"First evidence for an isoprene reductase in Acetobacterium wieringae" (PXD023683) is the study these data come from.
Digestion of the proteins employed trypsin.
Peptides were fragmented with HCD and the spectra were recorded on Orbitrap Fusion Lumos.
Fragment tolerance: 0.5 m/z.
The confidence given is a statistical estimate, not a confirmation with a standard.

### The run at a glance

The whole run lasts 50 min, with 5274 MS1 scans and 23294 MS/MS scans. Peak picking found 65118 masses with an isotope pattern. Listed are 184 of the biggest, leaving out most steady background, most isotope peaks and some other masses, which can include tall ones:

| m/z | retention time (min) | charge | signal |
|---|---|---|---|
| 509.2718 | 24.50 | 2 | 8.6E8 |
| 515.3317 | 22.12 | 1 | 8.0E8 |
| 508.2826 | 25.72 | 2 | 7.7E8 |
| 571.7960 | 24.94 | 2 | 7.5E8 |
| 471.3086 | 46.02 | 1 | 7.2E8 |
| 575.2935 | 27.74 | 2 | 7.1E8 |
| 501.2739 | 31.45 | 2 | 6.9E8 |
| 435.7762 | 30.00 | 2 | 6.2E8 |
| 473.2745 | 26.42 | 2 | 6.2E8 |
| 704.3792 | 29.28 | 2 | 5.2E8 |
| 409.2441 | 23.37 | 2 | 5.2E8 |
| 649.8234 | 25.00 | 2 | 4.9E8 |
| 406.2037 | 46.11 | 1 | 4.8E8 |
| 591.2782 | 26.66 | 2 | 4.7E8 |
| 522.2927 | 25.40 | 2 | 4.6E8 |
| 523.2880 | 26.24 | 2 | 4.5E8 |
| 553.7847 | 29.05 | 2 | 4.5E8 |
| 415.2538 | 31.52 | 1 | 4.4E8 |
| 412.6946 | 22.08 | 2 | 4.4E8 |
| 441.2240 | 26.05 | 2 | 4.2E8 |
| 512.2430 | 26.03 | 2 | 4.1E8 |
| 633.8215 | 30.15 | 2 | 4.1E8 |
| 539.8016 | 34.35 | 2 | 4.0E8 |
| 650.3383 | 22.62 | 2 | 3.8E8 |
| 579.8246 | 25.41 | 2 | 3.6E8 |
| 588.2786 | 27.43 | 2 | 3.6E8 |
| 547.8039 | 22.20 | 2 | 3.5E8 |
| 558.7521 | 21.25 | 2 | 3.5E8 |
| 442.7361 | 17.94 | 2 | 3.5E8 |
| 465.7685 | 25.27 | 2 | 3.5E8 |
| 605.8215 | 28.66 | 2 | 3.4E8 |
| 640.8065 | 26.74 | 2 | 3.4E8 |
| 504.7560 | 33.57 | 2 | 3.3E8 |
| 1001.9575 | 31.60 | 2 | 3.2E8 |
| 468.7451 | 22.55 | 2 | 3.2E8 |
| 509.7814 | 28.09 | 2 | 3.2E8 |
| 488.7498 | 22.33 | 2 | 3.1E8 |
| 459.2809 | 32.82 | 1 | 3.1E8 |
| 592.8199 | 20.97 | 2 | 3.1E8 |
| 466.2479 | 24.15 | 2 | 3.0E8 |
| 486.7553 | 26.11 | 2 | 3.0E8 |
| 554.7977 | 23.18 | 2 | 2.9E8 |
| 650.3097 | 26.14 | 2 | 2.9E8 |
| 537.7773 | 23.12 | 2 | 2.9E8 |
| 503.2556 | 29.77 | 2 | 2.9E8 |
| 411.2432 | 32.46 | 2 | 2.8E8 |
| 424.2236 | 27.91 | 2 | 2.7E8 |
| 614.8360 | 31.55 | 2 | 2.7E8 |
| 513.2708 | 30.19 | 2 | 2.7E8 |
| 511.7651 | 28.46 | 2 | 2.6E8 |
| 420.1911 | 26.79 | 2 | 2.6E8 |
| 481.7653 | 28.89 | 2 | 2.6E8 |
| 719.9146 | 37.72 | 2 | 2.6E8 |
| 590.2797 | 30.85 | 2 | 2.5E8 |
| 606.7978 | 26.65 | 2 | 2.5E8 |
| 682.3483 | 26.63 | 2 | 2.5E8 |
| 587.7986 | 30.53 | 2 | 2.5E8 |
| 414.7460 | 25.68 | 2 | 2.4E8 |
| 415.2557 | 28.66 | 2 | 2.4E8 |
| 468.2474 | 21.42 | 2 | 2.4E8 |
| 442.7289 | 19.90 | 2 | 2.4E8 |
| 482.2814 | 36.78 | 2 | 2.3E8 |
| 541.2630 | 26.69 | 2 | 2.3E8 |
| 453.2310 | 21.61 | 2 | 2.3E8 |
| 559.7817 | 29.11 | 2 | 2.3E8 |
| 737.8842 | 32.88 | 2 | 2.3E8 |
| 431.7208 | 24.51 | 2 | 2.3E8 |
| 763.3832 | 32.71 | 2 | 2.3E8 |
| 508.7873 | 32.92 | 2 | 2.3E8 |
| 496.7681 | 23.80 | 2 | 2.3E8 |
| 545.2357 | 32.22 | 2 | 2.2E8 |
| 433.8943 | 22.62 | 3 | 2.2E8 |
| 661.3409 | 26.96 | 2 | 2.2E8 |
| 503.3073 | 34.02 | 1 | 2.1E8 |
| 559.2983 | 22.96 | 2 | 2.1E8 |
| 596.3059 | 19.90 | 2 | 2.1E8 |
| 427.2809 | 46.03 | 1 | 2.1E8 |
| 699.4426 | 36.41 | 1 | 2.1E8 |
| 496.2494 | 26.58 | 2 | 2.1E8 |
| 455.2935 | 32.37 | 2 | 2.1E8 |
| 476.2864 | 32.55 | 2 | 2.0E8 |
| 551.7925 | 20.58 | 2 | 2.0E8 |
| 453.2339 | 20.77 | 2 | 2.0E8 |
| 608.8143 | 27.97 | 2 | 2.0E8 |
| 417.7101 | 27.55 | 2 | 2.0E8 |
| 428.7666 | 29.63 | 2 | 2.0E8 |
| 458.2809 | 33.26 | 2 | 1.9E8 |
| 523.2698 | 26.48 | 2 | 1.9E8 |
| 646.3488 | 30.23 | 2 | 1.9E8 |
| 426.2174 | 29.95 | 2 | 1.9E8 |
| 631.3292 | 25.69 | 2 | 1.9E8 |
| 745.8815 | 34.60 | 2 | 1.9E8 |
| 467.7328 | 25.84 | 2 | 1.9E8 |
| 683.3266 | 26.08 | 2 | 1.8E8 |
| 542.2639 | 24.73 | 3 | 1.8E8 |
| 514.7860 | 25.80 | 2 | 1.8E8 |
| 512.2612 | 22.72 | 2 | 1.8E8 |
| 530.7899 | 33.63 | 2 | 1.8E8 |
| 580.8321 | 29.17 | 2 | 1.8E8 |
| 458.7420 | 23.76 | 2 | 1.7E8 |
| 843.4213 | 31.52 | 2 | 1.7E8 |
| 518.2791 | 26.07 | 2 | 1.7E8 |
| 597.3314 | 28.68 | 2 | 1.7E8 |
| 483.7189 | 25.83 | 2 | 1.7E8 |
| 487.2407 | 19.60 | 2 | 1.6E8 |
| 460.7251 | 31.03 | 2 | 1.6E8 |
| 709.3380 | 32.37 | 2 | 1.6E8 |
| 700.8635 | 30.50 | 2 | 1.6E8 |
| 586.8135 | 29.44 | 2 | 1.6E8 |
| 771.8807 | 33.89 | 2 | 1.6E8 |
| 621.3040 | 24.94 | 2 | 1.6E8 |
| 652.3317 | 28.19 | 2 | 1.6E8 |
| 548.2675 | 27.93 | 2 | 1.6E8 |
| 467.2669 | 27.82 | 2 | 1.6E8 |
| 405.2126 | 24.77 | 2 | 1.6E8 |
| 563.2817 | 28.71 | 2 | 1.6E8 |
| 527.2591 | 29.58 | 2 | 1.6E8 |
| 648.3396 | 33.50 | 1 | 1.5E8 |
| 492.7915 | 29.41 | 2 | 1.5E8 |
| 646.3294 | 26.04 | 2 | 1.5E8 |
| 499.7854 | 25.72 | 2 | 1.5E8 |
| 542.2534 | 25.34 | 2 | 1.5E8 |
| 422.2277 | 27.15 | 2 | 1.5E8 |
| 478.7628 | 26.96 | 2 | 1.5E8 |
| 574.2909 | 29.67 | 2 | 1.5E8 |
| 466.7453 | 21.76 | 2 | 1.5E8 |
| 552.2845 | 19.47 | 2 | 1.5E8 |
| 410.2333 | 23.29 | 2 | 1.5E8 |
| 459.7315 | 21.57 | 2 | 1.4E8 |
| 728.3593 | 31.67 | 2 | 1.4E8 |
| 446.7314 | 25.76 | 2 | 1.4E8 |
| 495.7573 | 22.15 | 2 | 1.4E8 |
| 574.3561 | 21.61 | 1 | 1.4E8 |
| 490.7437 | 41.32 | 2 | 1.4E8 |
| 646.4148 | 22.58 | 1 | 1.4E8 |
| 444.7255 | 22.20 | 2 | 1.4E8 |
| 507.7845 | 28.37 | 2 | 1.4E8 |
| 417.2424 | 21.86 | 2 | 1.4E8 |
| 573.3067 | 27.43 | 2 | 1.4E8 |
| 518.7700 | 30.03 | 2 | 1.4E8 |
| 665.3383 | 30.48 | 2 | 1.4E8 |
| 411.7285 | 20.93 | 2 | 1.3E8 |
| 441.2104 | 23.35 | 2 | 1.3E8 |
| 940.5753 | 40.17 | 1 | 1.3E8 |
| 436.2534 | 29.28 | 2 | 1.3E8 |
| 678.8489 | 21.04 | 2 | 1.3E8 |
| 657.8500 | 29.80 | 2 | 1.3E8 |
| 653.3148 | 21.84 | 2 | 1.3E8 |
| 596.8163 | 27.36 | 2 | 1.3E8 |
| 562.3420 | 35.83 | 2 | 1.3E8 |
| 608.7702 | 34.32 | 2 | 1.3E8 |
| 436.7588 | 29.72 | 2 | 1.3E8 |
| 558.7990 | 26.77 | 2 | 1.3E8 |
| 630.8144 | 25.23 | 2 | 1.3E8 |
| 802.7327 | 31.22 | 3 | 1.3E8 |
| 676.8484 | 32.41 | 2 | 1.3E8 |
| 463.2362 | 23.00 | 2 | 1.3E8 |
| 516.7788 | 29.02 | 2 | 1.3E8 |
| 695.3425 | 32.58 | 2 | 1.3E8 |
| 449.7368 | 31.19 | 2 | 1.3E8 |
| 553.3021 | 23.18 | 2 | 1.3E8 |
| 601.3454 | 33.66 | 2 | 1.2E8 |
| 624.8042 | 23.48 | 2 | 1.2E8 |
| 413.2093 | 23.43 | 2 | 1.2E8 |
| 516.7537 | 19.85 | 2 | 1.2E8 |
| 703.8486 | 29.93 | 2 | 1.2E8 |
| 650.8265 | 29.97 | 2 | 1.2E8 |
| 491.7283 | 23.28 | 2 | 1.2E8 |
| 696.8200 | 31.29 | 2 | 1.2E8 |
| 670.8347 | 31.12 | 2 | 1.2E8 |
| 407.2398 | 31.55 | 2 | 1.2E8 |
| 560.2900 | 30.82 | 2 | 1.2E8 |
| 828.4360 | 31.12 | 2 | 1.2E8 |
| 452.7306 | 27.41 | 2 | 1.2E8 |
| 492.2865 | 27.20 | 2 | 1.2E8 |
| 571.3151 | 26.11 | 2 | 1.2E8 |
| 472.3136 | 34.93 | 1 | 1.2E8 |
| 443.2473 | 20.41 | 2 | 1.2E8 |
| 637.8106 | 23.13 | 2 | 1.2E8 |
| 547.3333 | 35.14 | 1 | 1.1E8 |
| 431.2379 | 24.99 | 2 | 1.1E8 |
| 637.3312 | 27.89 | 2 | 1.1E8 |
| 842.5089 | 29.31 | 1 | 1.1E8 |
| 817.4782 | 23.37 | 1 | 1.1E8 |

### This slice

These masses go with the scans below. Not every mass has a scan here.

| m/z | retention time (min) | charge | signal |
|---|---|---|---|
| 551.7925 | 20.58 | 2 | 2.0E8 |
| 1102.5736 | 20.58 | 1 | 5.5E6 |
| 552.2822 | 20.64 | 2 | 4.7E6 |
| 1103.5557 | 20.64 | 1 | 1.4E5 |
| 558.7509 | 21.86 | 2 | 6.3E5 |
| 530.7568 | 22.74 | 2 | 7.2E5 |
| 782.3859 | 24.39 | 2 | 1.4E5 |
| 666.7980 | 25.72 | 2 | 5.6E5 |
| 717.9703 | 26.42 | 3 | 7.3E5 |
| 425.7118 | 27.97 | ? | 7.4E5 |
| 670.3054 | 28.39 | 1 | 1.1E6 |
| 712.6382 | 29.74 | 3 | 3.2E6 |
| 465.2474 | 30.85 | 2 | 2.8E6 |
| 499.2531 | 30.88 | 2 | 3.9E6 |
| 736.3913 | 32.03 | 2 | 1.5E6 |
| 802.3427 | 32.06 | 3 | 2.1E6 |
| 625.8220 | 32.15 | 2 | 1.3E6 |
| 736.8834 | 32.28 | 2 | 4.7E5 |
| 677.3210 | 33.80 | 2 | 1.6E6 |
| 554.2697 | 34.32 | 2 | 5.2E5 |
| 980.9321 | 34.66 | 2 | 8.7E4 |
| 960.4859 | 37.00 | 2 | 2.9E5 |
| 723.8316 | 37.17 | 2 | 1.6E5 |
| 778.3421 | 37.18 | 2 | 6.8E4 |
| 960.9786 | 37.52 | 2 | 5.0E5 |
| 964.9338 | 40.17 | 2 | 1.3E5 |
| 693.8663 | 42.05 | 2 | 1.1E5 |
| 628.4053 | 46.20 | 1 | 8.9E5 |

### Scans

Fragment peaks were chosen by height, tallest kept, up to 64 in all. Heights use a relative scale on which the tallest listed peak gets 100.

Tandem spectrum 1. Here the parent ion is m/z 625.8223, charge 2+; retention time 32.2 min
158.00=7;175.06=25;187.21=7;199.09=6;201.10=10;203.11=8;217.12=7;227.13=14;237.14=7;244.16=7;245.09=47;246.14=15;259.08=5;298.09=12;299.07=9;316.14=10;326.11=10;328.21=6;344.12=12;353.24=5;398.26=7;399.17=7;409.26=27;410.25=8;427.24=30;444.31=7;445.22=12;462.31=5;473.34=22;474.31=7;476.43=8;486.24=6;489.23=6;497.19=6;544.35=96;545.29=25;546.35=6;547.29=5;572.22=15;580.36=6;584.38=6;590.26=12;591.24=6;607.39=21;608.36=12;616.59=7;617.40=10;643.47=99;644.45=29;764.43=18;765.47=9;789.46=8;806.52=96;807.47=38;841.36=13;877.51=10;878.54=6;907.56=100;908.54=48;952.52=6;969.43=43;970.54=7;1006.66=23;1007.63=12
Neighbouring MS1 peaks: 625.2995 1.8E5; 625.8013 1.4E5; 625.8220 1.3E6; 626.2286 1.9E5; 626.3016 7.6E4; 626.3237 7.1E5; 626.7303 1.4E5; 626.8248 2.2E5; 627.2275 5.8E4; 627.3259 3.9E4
Ion assignments: y1 at 175.06, y4 at 473.34, y5 at 544.35, y6 at 643.47, y7 at 806.52, y8 at 907.56, y9 at 1006.66, b2 at 245.09, b3 at 344.12, b4 at 445.22, b5 at 608.36, y7-NH3 at 789.46, b2-H2O at 227.13, b3-H2O at 326.11, b4-H2O at 427.24, b5-H2O at 590.26, a2 at 217.12, a3 at 316.14, a5 at 580.36, y4 iso1 at 474.31, y5 iso1 at 545.29, y6 iso1 at 644.45, y7 iso1 at 807.47, y8 iso1 at 908.54, y9 iso1 at 1007.63
Rank 1: EDVTYVANLAR (confidence 0.99)

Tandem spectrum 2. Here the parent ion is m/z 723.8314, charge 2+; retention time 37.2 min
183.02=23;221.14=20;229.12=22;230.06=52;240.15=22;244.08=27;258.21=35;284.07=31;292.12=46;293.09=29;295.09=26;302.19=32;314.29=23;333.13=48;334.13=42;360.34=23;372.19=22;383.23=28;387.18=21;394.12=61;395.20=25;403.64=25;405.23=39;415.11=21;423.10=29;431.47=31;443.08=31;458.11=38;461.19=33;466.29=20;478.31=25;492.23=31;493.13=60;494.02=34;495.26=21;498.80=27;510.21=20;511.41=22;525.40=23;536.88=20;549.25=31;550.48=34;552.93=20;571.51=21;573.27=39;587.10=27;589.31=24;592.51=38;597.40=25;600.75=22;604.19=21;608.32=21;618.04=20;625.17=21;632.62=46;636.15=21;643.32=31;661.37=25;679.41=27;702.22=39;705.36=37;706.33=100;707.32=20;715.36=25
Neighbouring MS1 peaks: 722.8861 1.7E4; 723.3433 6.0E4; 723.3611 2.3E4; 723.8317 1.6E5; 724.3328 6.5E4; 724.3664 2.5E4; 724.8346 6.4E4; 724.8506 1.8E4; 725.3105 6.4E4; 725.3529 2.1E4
Ion assignments: none made
Rank 1: unassigned

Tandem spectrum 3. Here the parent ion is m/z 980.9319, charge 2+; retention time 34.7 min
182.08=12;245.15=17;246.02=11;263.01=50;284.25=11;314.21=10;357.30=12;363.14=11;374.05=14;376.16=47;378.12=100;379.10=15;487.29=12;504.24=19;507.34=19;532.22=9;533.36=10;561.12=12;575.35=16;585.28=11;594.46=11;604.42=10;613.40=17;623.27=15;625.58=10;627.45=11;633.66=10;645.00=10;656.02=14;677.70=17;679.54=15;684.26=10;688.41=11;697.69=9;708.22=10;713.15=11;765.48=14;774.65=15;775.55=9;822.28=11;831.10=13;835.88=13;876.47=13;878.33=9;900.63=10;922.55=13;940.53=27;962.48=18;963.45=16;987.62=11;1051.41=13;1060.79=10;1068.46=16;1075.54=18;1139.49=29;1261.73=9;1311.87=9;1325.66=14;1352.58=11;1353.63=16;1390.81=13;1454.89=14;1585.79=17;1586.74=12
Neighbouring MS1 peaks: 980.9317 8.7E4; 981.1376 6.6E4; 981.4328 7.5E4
Ion assignments: y5 at 623.27, y8 at 940.53, y9 at 1068.46, y10 at 1139.49, y12 at 1325.66, y13 at 1454.89, y14 at 1585.79, b2 at 263.01, b3 at 376.16, b4 at 507.34, b7 at 822.28, y9-NH3 at 1051.41, b2-H2O at 245.15, y14 iso1 at 1586.74
Rank 1: DM[Oxidation]IMESVAQTSESLM[Oxidation]EK (confidence 0.99)

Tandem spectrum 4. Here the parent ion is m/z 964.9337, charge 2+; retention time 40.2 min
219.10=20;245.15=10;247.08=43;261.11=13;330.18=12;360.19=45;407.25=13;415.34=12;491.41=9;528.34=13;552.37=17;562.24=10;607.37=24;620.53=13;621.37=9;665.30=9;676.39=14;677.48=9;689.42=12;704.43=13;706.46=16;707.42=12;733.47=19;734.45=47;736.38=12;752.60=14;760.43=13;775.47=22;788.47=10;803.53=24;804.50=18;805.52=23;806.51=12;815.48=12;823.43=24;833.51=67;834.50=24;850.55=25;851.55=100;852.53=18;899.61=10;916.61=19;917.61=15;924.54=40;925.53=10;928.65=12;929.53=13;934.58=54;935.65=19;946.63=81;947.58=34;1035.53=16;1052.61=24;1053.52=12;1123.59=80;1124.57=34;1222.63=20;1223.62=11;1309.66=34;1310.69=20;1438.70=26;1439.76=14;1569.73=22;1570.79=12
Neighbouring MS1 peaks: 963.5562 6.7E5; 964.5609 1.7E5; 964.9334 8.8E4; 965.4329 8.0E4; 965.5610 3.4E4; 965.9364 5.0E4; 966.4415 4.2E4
Ion assignments: y3 at 407.25, y5 at 607.37, y6 at 736.38, y7 at 823.43, y8 at 924.54, y9 at 1052.61, y10 at 1123.59, y10++ at 562.24, y11 at 1222.63, y12 at 1309.66, y13 at 1438.70, y14 at 1569.73, b2 at 247.08, b3 at 360.19, y9-NH3 at 1035.53, a2 at 219.10, y8 iso1 at 925.53, y9 iso1 at 1053.52, y10 iso1 at 1124.57, y11 iso1 at 1223.62, y12 iso1 at 1310.69, y13 iso1 at 1439.76, y14 iso1 at 1570.79
Rank 1: DMIMESVAQTSESLMEK (confidence 0.99)

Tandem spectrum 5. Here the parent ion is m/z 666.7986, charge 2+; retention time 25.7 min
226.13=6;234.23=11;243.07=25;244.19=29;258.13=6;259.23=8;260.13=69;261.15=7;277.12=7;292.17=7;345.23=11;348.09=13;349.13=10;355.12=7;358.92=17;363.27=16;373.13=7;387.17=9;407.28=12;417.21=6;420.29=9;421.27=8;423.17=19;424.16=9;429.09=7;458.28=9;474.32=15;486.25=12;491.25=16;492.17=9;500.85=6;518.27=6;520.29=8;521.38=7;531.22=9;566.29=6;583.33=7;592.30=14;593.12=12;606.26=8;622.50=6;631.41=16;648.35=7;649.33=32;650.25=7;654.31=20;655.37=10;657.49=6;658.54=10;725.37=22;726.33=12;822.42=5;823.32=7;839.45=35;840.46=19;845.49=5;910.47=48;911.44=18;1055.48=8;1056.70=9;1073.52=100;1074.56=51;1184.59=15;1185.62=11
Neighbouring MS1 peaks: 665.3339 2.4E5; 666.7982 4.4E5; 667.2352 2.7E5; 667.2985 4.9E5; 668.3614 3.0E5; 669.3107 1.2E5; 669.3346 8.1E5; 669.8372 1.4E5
Ion assignments: y2 at 234.23, y3 at 363.27, y4 at 491.25, y5 at 654.31, y6 at 725.37, y7 at 839.45, y7++ at 420.29, y8 at 910.47, y9 at 1073.52, b2 at 260.13, b3 at 423.17, y3-H2O at 345.23, y4-NH3 at 474.32, y7-NH3 at 822.42, y9-H2O at 1055.48, y10-NH3 at 1184.59, b2-NH3 at 243.07, y5 iso1 at 655.37, y6 iso1 at 726.33, y7 iso1 at 840.46, y8 iso1 at 911.44, y9 iso1 at 1074.56, y10-NH3 iso1 at 1185.62
Rank 1: MQYANAYQESK (confidence 0.99)

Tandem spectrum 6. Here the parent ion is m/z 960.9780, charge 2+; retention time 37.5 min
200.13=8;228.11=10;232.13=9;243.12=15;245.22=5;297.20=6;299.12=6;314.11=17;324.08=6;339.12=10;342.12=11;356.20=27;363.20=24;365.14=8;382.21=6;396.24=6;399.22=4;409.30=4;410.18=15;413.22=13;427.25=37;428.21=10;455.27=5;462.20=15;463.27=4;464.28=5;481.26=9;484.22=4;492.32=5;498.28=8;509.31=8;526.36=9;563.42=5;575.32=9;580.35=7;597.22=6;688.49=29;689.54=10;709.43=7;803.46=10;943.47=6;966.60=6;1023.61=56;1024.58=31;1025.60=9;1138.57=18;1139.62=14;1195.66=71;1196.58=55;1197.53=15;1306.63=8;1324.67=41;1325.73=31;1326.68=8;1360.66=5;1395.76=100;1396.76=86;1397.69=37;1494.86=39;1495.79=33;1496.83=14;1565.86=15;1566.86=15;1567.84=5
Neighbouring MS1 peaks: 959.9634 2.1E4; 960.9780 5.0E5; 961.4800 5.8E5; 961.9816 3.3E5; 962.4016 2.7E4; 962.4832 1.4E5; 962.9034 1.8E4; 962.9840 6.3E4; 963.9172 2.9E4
Ion assignments: y2 at 232.13, y3 at 363.20, y4 at 462.20, y5 at 575.32, y6 at 688.49, y7 at 803.46, y8 at 966.60, y9 at 1023.61, y10 at 1138.57, y11 at 1195.66, y12 at 1324.67, y13 at 1395.76, y14 at 1494.86, y15 at 1565.86, b2 at 228.11, b3 at 356.20, b4 at 427.25, b5 at 526.36, y12-H2O at 1306.63, b3-NH3 at 339.12, b4-H2O at 409.30, b4-NH3 at 410.18, b5-NH3 at 509.31, b6-NH3 at 580.35, b7-NH3 at 709.43, a2 at 200.13, a4 at 399.22, a5 at 498.28, b4 iso1 at 428.21, y4 iso1 at 463.27, y6 iso1 at 689.54, y9 iso1 at 1024.58, y10 iso1 at 1139.62, y11 iso1 at 1196.58, y12 iso1 at 1325.73, y13 iso1 at 1396.76, y14 iso1 at 1495.79, y15 iso1 at 1566.86
Rank 1: LNQAVAEGN[Deamidated]GYDLLVMGR (confidence 0.98)

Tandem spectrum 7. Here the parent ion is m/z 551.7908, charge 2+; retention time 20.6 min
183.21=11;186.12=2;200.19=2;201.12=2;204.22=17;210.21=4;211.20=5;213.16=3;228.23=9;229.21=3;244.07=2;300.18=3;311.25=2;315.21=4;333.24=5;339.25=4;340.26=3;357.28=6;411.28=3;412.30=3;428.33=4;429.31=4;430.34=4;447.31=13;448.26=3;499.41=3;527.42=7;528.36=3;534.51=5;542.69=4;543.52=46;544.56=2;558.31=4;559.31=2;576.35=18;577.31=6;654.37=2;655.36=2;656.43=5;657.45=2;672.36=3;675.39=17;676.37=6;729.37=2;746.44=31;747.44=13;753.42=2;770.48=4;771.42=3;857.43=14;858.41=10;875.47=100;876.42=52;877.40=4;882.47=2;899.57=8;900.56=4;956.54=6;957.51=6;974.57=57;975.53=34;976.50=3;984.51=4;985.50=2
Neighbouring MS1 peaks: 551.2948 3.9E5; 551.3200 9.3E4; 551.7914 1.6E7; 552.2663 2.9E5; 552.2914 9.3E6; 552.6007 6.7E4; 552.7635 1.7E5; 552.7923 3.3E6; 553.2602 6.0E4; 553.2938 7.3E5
Ion assignments: y2 at 204.22, y3 at 333.24, y4 at 447.31, y5 at 576.35, y6 at 675.39, y7 at 746.44, y8 at 875.47, y9 at 974.57, b2 at 228.23, b3 at 357.28, b4 at 428.33, b5 at 527.42, b6 at 656.43, b7 at 770.48, b8 at 899.57, y3-H2O at 315.21, y4-NH3 at 430.34, y5-H2O at 558.31, y7-NH3 at 729.37, y8-H2O at 857.43, b2-H2O at 210.21, b2-NH3 at 211.20, b3-H2O at 339.25, b4-NH3 at 411.28, b7-NH3 at 753.42, b8-NH3 at 882.47, a2 at 200.19, a5 at 499.41, y4 iso1 at 448.26, b5 iso1 at 528.36, y5 iso1 at 577.31, y6 iso1 at 676.37, y7 iso1 at 747.44, b7 iso1 at 771.42, y8 iso1 at 876.42, b8 iso1 at 900.56, y9 iso1 at 975.53
Rank 1: KVEAVENEGK (confidence 0.99)

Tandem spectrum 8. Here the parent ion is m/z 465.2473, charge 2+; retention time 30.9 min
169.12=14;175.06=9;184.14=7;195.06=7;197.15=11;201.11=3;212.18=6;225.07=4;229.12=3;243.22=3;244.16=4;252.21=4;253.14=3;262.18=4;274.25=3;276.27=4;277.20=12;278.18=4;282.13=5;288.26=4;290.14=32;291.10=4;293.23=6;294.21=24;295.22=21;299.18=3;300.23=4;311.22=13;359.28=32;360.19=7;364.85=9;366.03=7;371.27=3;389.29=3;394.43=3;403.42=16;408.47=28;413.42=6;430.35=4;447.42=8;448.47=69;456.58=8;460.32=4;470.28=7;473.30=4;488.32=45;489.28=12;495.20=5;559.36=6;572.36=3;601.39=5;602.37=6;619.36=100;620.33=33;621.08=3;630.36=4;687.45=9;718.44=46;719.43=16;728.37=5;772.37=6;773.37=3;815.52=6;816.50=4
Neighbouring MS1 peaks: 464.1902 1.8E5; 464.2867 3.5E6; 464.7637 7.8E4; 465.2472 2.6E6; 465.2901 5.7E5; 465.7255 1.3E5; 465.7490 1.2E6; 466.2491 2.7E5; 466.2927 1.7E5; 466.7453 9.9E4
Ion assignments: y1 at 175.06, y2 at 288.26, y3 at 359.28, y4 at 488.32, y5 at 619.36, y6 at 718.44, y7 at 815.52, y7++ at 408.47, b2 at 212.18, b3 at 311.22, y4-H2O at 470.28, y5-H2O at 601.39, y5-NH3 at 602.37, b2-NH3 at 195.06, b3-H2O at 293.23, b3-NH3 at 294.21, a2 at 184.14, precursor-H2O++ at 456.58, y3 iso1 at 360.19, y4 iso1 at 489.28, y5 iso1 at 620.33, y6 iso1 at 719.43, y7 iso1 at 816.50
Rank 1: NPVMEALR (confidence 0.99)

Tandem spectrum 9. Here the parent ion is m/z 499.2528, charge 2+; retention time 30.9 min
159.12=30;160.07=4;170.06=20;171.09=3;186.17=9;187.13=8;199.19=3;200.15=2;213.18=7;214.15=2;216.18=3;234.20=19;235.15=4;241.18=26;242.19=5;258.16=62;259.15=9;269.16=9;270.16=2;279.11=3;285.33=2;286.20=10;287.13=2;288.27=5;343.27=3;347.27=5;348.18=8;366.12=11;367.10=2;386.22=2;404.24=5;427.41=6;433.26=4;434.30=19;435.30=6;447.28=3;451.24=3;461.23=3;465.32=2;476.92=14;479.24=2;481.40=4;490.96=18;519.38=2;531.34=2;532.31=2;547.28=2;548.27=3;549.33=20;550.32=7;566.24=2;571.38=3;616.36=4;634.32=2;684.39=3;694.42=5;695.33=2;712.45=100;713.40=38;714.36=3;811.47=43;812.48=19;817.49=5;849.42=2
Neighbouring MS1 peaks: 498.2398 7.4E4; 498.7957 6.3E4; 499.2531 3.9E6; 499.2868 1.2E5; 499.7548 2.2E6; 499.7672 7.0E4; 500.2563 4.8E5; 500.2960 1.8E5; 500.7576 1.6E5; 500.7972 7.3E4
Ion assignments: y2 at 234.20, y3 at 347.27, y4 at 434.30, y5 at 549.33, y6 at 712.45, y7 at 811.47, b2 at 286.20, y2-H2O at 216.18, y5-H2O at 531.34, y6-H2O at 694.42, b2-NH3 at 269.16, a2 at 258.16, y4 iso1 at 435.30, y5 iso1 at 550.32, y6 iso1 at 713.40, y7 iso1 at 812.48
Rank 1: WVYDSISK (confidence 0.99)

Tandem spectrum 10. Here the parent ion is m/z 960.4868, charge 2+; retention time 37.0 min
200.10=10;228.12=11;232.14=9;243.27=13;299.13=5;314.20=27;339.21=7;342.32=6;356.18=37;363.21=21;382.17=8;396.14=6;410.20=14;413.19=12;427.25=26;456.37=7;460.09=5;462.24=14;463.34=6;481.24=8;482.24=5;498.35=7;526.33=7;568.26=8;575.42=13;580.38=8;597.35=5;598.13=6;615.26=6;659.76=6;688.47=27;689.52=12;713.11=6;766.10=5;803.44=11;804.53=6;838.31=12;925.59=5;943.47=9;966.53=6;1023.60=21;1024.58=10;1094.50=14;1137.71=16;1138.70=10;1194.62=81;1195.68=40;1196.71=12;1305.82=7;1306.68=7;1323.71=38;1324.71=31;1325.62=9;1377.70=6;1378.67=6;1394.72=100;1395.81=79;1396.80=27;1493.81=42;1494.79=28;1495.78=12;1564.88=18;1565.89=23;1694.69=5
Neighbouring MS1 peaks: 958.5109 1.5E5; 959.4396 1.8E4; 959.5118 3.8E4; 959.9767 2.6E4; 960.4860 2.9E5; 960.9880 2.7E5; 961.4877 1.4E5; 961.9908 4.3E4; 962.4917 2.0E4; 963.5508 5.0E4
Relative to scan 6, the neutral mass is about 0.98 Da lighter. The peaks in common include scan 6's y2, y3, y4, y5, y6, y7, y8 and y9.
Ion assignments: y2 at 232.14, y3 at 363.21, y4 at 462.24, y5 at 575.42, y6 at 688.47, y7 at 803.44, y8 at 966.53, y9 at 1023.60, y10 at 1137.71, y11 at 1194.62, y11++ at 598.13, y12 at 1323.71, y13 at 1394.72, y14 at 1493.81, y15 at 1564.88, b2 at 228.12, b3 at 356.18, b4 at 427.25, b5 at 526.33, b6 at 597.35, y12-H2O at 1305.82, y13-NH3 at 1377.70, b3-NH3 at 339.21, b4-NH3 at 410.20, b6-NH3 at 580.38, a2 at 200.10, a5 at 498.35, y4 iso1 at 463.34, y6 iso1 at 689.52, y7 iso1 at 804.53, y9 iso1 at 1024.58, y10 iso1 at 1138.70, y11 iso1 at 1195.68, y12 iso1 at 1324.71, y13-NH3 iso1 at 1378.67, y13 iso1 at 1395.81, y14 iso1 at 1494.79
Rank 1: LNQAVAEGNGYDLLVMGR (confidence 0.99)

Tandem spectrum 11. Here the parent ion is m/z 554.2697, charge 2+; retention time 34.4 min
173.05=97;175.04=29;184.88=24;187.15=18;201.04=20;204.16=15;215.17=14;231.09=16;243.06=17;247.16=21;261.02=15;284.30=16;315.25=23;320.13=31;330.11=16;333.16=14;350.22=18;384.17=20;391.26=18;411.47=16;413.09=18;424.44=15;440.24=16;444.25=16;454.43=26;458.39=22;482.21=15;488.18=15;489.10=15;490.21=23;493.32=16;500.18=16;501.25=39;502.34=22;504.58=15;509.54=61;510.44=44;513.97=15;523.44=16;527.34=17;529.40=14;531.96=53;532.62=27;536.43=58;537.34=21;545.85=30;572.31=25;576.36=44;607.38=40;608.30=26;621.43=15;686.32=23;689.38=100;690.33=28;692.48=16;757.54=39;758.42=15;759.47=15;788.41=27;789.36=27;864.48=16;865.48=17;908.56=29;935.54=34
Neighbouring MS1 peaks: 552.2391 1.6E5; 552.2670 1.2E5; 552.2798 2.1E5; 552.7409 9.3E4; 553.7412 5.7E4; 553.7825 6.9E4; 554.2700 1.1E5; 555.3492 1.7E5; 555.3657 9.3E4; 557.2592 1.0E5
Ion assignments: none made
Rank 1: not identified

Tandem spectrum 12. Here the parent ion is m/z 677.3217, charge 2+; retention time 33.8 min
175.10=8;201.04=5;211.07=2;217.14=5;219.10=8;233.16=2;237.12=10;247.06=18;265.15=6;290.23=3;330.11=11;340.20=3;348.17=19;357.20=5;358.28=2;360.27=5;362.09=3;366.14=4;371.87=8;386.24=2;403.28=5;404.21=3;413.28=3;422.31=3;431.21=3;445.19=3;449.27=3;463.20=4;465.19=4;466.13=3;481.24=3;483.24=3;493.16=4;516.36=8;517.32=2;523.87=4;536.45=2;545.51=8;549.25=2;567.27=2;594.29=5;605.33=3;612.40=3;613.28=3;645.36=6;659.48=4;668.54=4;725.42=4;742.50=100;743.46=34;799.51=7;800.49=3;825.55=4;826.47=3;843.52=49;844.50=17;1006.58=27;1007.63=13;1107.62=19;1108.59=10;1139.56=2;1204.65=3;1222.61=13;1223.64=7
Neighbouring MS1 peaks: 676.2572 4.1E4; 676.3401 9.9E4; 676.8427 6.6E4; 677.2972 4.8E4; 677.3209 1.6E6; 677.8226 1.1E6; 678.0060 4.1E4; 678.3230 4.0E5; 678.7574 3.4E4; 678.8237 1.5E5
Ion assignments: y1 at 175.10, y2 at 290.23, y3 at 403.28, y4 at 516.36, y5 at 645.36, y6 at 742.50, y6++ at 371.87, y7 at 843.52, y7++ at 422.31, y8 at 1006.58, y9 at 1107.62, y10 at 1222.61, b2 at 247.06, b3 at 348.17, y3-NH3 at 386.24, y6-NH3 at 725.42, y7-H2O at 825.55, y9-H2O++ at 545.51, y10-H2O at 1204.65, b3-H2O at 330.11, b4-H2O at 493.16, b5-H2O at 594.29, a2 at 219.10, a4 at 483.24, y4 iso1 at 517.32, y6 iso1 at 743.46, y7 iso1 at 844.50, y8 iso1 at 1007.63, y9 iso1 at 1108.59, y10 iso1 at 1223.64
Rank 1: MDTYTPELLDR (confidence 0.99)

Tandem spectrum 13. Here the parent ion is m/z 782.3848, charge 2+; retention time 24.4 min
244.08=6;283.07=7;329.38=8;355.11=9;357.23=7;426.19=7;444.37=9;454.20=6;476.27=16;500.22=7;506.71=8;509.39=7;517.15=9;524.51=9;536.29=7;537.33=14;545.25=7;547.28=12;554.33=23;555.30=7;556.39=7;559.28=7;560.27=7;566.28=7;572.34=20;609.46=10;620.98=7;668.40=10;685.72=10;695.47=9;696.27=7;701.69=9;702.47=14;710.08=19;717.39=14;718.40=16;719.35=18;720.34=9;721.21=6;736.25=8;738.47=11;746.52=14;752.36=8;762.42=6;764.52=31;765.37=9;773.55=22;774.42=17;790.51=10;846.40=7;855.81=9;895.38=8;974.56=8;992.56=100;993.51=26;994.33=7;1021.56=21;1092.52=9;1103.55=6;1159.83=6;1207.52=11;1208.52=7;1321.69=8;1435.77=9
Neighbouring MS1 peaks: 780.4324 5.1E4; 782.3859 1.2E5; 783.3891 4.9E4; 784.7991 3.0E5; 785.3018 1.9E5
Ion assignments: y4 at 476.27, y5 at 547.28, y8 at 895.38, y9 at 992.56, y11 at 1207.52, y13 at 1435.77, y13++ at 718.40, b2 at 244.08, b3 at 357.23, b4 at 444.37, b5 at 572.34, b9++ at 509.39, y9-H2O at 974.56, y10-NH3 at 1103.55, b4-H2O at 426.19, b5-H2O at 554.33, a3 at 329.38, precursor-H2O++ at 773.55, y9 iso1 at 993.51, y11 iso1 at 1208.52
Rank 1: KDLSQPGQYAAEEK (confidence 0.99)

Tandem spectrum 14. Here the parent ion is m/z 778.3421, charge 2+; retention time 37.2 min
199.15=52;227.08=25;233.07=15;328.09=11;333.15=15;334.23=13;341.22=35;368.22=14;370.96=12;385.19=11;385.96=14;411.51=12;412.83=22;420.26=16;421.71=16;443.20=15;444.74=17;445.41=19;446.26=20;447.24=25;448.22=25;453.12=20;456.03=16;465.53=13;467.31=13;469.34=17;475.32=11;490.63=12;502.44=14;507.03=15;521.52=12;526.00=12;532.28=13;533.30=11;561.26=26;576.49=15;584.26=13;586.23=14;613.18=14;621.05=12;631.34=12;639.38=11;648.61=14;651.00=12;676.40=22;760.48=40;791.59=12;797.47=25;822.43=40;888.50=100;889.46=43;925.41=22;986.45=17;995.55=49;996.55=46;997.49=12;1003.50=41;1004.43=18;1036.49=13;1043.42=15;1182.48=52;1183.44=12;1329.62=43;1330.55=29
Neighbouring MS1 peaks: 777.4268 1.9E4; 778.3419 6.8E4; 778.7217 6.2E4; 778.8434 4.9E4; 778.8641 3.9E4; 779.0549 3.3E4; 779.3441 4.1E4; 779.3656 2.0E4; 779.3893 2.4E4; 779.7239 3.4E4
Ion assignments: none made
Rank 1: not identified

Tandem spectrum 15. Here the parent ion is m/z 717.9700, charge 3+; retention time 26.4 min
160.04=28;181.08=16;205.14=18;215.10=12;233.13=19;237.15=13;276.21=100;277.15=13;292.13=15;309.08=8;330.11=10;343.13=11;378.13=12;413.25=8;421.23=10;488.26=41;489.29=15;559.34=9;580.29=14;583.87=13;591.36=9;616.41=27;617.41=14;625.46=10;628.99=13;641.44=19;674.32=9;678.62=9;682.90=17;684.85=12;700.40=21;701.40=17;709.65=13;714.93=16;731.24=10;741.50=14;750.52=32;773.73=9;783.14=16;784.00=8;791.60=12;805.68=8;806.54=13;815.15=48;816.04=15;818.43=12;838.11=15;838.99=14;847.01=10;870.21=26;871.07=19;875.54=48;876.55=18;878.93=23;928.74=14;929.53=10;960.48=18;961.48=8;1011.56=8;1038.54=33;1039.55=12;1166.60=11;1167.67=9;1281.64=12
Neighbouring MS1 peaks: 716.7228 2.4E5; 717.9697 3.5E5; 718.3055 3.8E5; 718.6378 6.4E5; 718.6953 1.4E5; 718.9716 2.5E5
Ion assignments: y2 at 276.21, y4 at 488.26, y5 at 616.41, y5++ at 309.08, y7 at 818.43, y8 at 875.54, y9 at 1038.54, y10 at 1166.60, y10++ at 583.87, y11 at 1281.64, y11++ at 641.44, y12++ at 714.93, y13++ at 750.52, y14++ at 815.15, y15++ at 878.93, y16++ at 960.48, b2 at 233.13, y13-H2O++ at 741.50, b2-H2O at 215.10, b3-H2O at 378.13, a2 at 205.14, y4 iso1 at 489.29, y5 iso1 at 617.41, y8 iso1 at 876.55, y9 iso1 at 1039.55, y10 iso1 at 1167.67
Rank 1: MTYQEAM[Oxidation]DQYGSDKPDTR (confidence 0.99)

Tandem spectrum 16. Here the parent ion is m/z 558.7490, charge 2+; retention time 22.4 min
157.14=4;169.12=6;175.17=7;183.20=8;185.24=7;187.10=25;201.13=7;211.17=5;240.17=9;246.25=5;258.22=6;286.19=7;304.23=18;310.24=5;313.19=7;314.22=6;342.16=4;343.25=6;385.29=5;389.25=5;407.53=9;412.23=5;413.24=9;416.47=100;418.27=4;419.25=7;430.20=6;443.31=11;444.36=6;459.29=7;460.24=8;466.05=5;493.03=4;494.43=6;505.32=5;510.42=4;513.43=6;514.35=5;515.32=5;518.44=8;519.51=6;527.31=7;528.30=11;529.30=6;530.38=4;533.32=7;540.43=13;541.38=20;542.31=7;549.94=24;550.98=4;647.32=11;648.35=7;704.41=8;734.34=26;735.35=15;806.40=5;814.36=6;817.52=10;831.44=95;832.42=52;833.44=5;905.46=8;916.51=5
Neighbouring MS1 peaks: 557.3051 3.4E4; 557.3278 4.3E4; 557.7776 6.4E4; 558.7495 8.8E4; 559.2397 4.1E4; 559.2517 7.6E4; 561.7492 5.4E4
Ion assignments: y1 at 175.17, y2 at 304.23, y3 at 419.25, y4 at 533.32, y5 at 647.32, y6 at 734.34, y7 at 831.44, y7++ at 416.47, b2 at 187.10, y1-H2O at 157.14, y7-NH3 at 814.36, b2-H2O at 169.12, a3 at 258.22, precursor-H2O++ at 549.94, y6 iso1 at 735.35, y7 iso1 at 832.42
Rank 1: EGVPSNNDER (confidence 0.99)

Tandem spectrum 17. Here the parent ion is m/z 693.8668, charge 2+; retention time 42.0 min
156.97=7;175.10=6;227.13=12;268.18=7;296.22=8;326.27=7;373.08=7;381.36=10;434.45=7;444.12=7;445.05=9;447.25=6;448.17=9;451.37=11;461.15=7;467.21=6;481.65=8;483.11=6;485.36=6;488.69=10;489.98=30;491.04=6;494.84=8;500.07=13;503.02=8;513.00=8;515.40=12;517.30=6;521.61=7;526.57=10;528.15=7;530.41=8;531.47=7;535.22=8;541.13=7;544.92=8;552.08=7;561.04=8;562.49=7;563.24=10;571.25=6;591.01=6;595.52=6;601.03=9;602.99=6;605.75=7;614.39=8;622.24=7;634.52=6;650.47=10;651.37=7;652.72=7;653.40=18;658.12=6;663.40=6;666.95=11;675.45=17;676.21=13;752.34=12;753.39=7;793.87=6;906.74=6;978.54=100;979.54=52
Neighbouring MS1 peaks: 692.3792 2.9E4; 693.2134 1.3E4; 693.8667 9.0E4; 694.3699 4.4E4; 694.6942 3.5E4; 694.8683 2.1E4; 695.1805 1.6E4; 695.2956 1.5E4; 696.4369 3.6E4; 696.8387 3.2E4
Ion assignments: y1 at 175.10, y5 at 653.40, y6 at 752.34, y8 at 978.54, y8++ at 489.98, b3 at 296.22, a3 at 268.18, a4 at 381.36, y6 iso1 at 753.39, y8 iso1 at 979.54
Rank 1: [Gln->pyro-Glu]-QLAIPEVYSLDR (confidence 0.99)

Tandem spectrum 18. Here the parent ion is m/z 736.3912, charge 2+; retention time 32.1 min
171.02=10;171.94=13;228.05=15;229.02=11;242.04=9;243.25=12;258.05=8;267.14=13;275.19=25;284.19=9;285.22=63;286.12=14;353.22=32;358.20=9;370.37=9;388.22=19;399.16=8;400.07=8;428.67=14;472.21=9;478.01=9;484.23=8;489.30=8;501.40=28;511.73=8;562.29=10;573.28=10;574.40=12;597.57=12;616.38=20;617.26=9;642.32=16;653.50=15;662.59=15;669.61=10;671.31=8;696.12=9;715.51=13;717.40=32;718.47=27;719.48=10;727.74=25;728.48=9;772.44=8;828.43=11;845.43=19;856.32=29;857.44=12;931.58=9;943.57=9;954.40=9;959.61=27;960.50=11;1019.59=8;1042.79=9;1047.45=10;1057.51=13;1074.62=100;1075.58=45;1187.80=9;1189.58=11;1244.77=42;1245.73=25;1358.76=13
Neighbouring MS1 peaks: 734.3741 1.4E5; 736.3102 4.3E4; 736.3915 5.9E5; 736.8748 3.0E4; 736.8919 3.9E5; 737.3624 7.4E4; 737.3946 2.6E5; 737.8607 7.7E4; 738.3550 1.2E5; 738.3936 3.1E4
Ion assignments: y3 at 275.19, y4 at 388.22, y5 at 501.40, y6 at 616.38, y7 at 717.40, y8 at 845.43, y9 at 959.61, y10 at 1074.62, y11 at 1187.80, y12 at 1244.77, y13 at 1358.76, b2 at 228.05, b3 at 285.22, b8 at 856.32, y5-NH3 at 484.23, y10-NH3 at 1057.51, b3-H2O at 267.14, b9-NH3 at 954.40, a4 or y4-H2O at 370.37, y8-NH3 or a8 at 828.43, precursor-H2O++ at 727.74, y6 iso1 at 617.26, b8 iso1 at 857.44, y9 iso1 at 960.50, y10 iso1 at 1075.58, y12 iso1 at 1245.73
Rank 1: INGIDNQTDILGAK (confidence 0.99)

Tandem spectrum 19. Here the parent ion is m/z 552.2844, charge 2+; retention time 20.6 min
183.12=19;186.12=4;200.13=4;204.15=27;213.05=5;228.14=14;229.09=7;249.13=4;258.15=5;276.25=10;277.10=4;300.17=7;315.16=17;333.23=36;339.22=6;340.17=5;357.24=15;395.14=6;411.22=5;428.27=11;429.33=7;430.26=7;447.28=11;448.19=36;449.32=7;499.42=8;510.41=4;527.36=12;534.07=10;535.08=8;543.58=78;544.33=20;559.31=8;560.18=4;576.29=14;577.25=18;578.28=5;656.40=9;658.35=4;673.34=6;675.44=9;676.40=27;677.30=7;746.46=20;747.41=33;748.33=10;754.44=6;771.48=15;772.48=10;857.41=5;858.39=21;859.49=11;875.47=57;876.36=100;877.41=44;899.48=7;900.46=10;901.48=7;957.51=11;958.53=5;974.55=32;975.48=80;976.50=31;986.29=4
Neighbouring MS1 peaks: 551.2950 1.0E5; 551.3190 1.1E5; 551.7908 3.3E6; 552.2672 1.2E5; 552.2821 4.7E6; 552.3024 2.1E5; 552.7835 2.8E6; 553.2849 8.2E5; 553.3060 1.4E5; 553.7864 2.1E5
Relative to scan 7, this peptide measures about 0.99 Da heavier. Recurring here: scan 7's b2, b3, b4, b5, b6, y2 and y3.
Ion assignments: y2 at 204.15, y3 at 333.23, y4 at 448.19, y5 at 577.25, y6 at 676.40, y7 at 747.41, y8 at 876.36, y9 at 975.48, b2 at 228.14, b3 at 357.24, b4 at 428.27, b5 at 527.36, b6 at 656.40, b7 at 771.48, b8 at 900.46, b9 at 957.51, y2-H2O at 186.12, y3-H2O at 315.16, y4-H2O at 430.26, y5-H2O at 559.31, y6-H2O at 658.35, y8-H2O at 858.39, b3-H2O at 339.22, b4-NH3 at 411.22, b5-NH3 at 510.41, b7-NH3 at 754.44, a2 at 200.13, a5 at 499.42, precursor-H2O++ at 543.58, y4 iso1 at 449.32, y5 iso1 at 578.28, y6 iso1 at 677.30, y7 iso1 at 748.33, y8-H2O iso1 at 859.49, y8 iso1 at 877.41, b8 iso1 at 901.48, y9 iso1 at 976.50
Rank 1: KVEAVEN[Deamidated]EGK (confidence 0.99)

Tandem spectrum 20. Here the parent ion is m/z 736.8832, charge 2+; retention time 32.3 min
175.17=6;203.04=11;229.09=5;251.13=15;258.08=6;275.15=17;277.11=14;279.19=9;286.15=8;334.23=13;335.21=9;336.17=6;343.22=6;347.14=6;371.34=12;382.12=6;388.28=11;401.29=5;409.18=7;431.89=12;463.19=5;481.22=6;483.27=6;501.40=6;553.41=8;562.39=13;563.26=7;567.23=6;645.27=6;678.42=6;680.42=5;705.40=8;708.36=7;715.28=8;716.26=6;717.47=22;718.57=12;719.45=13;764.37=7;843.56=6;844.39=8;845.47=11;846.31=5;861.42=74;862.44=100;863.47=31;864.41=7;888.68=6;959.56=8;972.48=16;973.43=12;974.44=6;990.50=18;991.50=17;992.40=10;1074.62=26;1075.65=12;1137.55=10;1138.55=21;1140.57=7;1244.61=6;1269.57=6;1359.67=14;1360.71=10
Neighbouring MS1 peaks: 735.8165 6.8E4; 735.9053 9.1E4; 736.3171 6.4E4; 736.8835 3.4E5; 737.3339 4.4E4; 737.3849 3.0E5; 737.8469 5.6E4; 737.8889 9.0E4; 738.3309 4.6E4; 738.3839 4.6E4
Against scan 18, this peptide measures about 0.98 Da heavier. The peaks in common include that scan's y3, y4, y5, y7, y8, y9, y10 and y12.
Ion assignments: y3 at 275.15, y4 at 388.28, y5 at 501.40, y7 at 717.47, y8 at 845.47, y9 at 959.56, y10 at 1074.62, y12 at 1244.61, y13 at 1359.67, y13++ at 680.42, b2 at 229.09, b3 at 286.15, b9 at 972.48, y5-H2O at 483.27, b4-NH3 at 382.12, a4 or y4-NH3 at 371.34, y7 iso1 at 718.57, y8 iso1 at 846.31, b9 iso1 at 973.43, y10 iso1 at 1075.65, y13 iso1 at 1360.71
Rank 1: IN[Deamidated]GIDNQTDILGAK (confidence 0.99)

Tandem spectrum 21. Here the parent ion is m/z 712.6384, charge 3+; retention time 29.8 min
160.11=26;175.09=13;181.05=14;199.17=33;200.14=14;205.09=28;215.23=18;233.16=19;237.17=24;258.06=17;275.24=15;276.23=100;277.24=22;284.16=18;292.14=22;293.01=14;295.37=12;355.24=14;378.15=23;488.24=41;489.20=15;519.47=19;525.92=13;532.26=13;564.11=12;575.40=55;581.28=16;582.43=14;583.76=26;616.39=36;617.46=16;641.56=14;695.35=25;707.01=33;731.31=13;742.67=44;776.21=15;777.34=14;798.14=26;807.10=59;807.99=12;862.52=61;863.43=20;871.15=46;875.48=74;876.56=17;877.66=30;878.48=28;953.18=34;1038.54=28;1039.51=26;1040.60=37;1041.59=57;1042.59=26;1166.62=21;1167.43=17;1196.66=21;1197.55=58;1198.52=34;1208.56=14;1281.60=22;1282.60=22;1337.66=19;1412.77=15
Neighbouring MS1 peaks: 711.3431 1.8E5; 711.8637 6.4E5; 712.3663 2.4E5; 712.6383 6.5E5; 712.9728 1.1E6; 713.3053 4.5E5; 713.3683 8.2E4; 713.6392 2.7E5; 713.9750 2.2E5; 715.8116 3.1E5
Relative to scan 15, the neutral mass is about 15.99 Da lighter. Recurring here: that scan's y4, y5, y8, y9, y10, y10++, y11 and y11++. Shifted by that mass, divided by the ion's charge: that scan's y13++ to 742.67, y14++ to 807.10, y15++ to 871.15.
Ion assignments: y1 at 175.09, y2 at 276.23, y4 at 488.24, y5 at 616.39, y6 at 731.31, y8 at 875.48, y9 at 1038.54, y10 at 1166.62, y10++ at 583.76, y11 at 1281.60, y11++ at 641.56, y12 at 1412.77, y13++ at 742.67, y14++ at 807.10, y15++ at 871.15, y15+++ at 581.28, b2 at 233.16, b2-H2O at 215.23, b3-H2O at 378.15, a2 at 205.09, y4 iso1 at 489.20, y5 iso1 at 617.46, y8 iso1 at 876.56, y10 iso1 at 1167.43, y11 iso1 at 1282.60
Rank 1: MTYQEAMDQYGSDKPDTR (confidence 0.99)

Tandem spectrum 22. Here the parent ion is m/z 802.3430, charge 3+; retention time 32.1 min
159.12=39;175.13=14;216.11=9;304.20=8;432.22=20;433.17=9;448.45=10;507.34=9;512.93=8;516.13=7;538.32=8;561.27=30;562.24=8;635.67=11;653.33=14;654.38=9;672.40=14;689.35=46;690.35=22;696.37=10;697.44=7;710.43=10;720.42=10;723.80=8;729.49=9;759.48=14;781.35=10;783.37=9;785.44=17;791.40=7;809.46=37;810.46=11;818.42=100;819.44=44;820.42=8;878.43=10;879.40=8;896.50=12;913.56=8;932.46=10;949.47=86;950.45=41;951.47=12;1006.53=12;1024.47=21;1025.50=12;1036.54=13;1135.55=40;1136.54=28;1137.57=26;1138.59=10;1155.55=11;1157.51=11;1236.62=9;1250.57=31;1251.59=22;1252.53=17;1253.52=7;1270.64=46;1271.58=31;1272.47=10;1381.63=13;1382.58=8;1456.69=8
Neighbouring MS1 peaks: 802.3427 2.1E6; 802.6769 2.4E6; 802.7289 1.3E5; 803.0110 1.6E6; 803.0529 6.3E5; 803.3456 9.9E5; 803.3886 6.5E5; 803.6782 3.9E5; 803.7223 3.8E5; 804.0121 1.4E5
Ion assignments: y1 at 175.13, y2 at 304.20, y3 at 432.22, y4 at 561.27, y5 at 689.35, y6 at 818.42, y7 at 949.47, y8 at 1135.55, y9 at 1250.57, y10 at 1381.63, b5 at 538.32, b6 at 653.33, b7 at 710.43, b8 at 809.46, b9 at 896.50, b10 at 1024.47, b10++ at 512.93, b11 at 1155.55, b12 at 1270.64, b12++ at 635.67, b13 at 1456.69, y5-NH3 at 672.40, y7-NH3 at 932.46, b8-H2O at 791.40, b9-H2O at 878.43, b10-H2O at 1006.53, b14-H2O++ at 785.44, Imm-W at 159.12, y4 iso1 at 562.24, y5 iso1 at 690.35, b8 iso1 at 810.46, y6 iso1 at 819.44, y7 iso1 at 950.45, b10 iso1 at 1025.50, y8 iso1 at 1136.54, y9 iso1 at 1251.59, b12 iso1 at 1271.58, y10 iso1 at 1382.58
Rank 1: IGETHDGVSQMDWMEQEQER (confidence 0.99)

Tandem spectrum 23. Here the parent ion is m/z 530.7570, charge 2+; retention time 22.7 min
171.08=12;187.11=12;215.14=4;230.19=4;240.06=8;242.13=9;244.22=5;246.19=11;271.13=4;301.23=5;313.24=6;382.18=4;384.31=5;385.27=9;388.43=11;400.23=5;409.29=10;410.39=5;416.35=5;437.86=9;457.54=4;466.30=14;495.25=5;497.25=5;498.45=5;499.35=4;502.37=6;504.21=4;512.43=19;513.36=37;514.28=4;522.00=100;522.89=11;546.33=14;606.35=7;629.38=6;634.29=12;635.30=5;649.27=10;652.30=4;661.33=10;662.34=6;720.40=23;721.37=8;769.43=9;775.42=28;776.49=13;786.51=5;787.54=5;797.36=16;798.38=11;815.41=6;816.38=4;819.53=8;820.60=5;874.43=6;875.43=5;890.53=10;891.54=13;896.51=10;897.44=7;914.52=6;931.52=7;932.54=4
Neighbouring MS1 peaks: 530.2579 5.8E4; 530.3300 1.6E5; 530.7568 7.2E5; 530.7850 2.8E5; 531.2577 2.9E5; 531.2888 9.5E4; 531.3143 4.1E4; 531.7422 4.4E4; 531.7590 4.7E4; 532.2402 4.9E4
Ion assignments: y2 at 246.19, y3 at 409.29, y4 at 546.33, y5 at 661.33, y6 at 775.42, y6++ at 388.43, y7 at 874.43, y7++ at 437.86, y8 at 931.52, y8++ at 466.30, b2 at 187.11, b4 at 400.23, b6 at 652.30, b7 at 815.41, b4-H2O at 382.18, b5-H2O at 497.25, b6-H2O at 634.29, b7-H2O at 797.36, b8-H2O at 896.51, precursor-H2O++ at 522.00, y6 iso1 at 776.49, y8 iso1 at 932.54
Rank 1: EGVNDHYVK (confidence 0.99)

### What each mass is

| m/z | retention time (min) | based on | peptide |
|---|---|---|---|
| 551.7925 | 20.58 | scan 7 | KVEAVENEGK |
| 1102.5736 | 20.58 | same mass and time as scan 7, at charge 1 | KVEAVENEGK |
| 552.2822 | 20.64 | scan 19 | KVEAVEN[Deamidated]EGK |
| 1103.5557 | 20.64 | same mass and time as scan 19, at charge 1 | KVEAVEN[Deamidated]EGK |
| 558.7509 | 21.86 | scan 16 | EGVPSNNDER |
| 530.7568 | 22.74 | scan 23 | EGVNDHYVK |
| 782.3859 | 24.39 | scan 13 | KDLSQPGQYAAEEK |
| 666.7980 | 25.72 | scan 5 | MQYANAYQESK |
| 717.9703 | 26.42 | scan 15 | MTYQEAM[Oxidation]DQYGSDKPDTR |
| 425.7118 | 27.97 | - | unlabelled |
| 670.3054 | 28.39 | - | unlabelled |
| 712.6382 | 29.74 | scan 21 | MTYQEAMDQYGSDKPDTR |
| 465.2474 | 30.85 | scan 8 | NPVMEALR |
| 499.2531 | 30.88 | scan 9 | WVYDSISK |
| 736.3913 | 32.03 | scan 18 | INGIDNQTDILGAK |
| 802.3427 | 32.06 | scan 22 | IGETHDGVSQMDWMEQEQER |
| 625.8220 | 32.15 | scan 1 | EDVTYVANLAR |
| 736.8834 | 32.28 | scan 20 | IN[Deamidated]GIDNQTDILGAK |
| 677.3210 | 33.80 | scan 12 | MDTYTPELLDR |
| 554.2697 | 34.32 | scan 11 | unlabelled |
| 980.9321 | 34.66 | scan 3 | DM[Oxidation]IMESVAQTSESLM[Oxidation]EK |
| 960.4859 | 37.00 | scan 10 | LNQAVAEGNGYDLLVMGR |
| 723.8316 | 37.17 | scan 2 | unlabelled |
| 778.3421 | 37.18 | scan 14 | unlabelled |
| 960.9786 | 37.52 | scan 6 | LNQAVAEGN[Deamidated]GYDLLVMGR |
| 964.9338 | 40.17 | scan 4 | DMIMESVAQTSESLMEK |
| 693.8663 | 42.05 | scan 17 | [Gln->pyro-Glu]-QLAIPEVYSLDR |
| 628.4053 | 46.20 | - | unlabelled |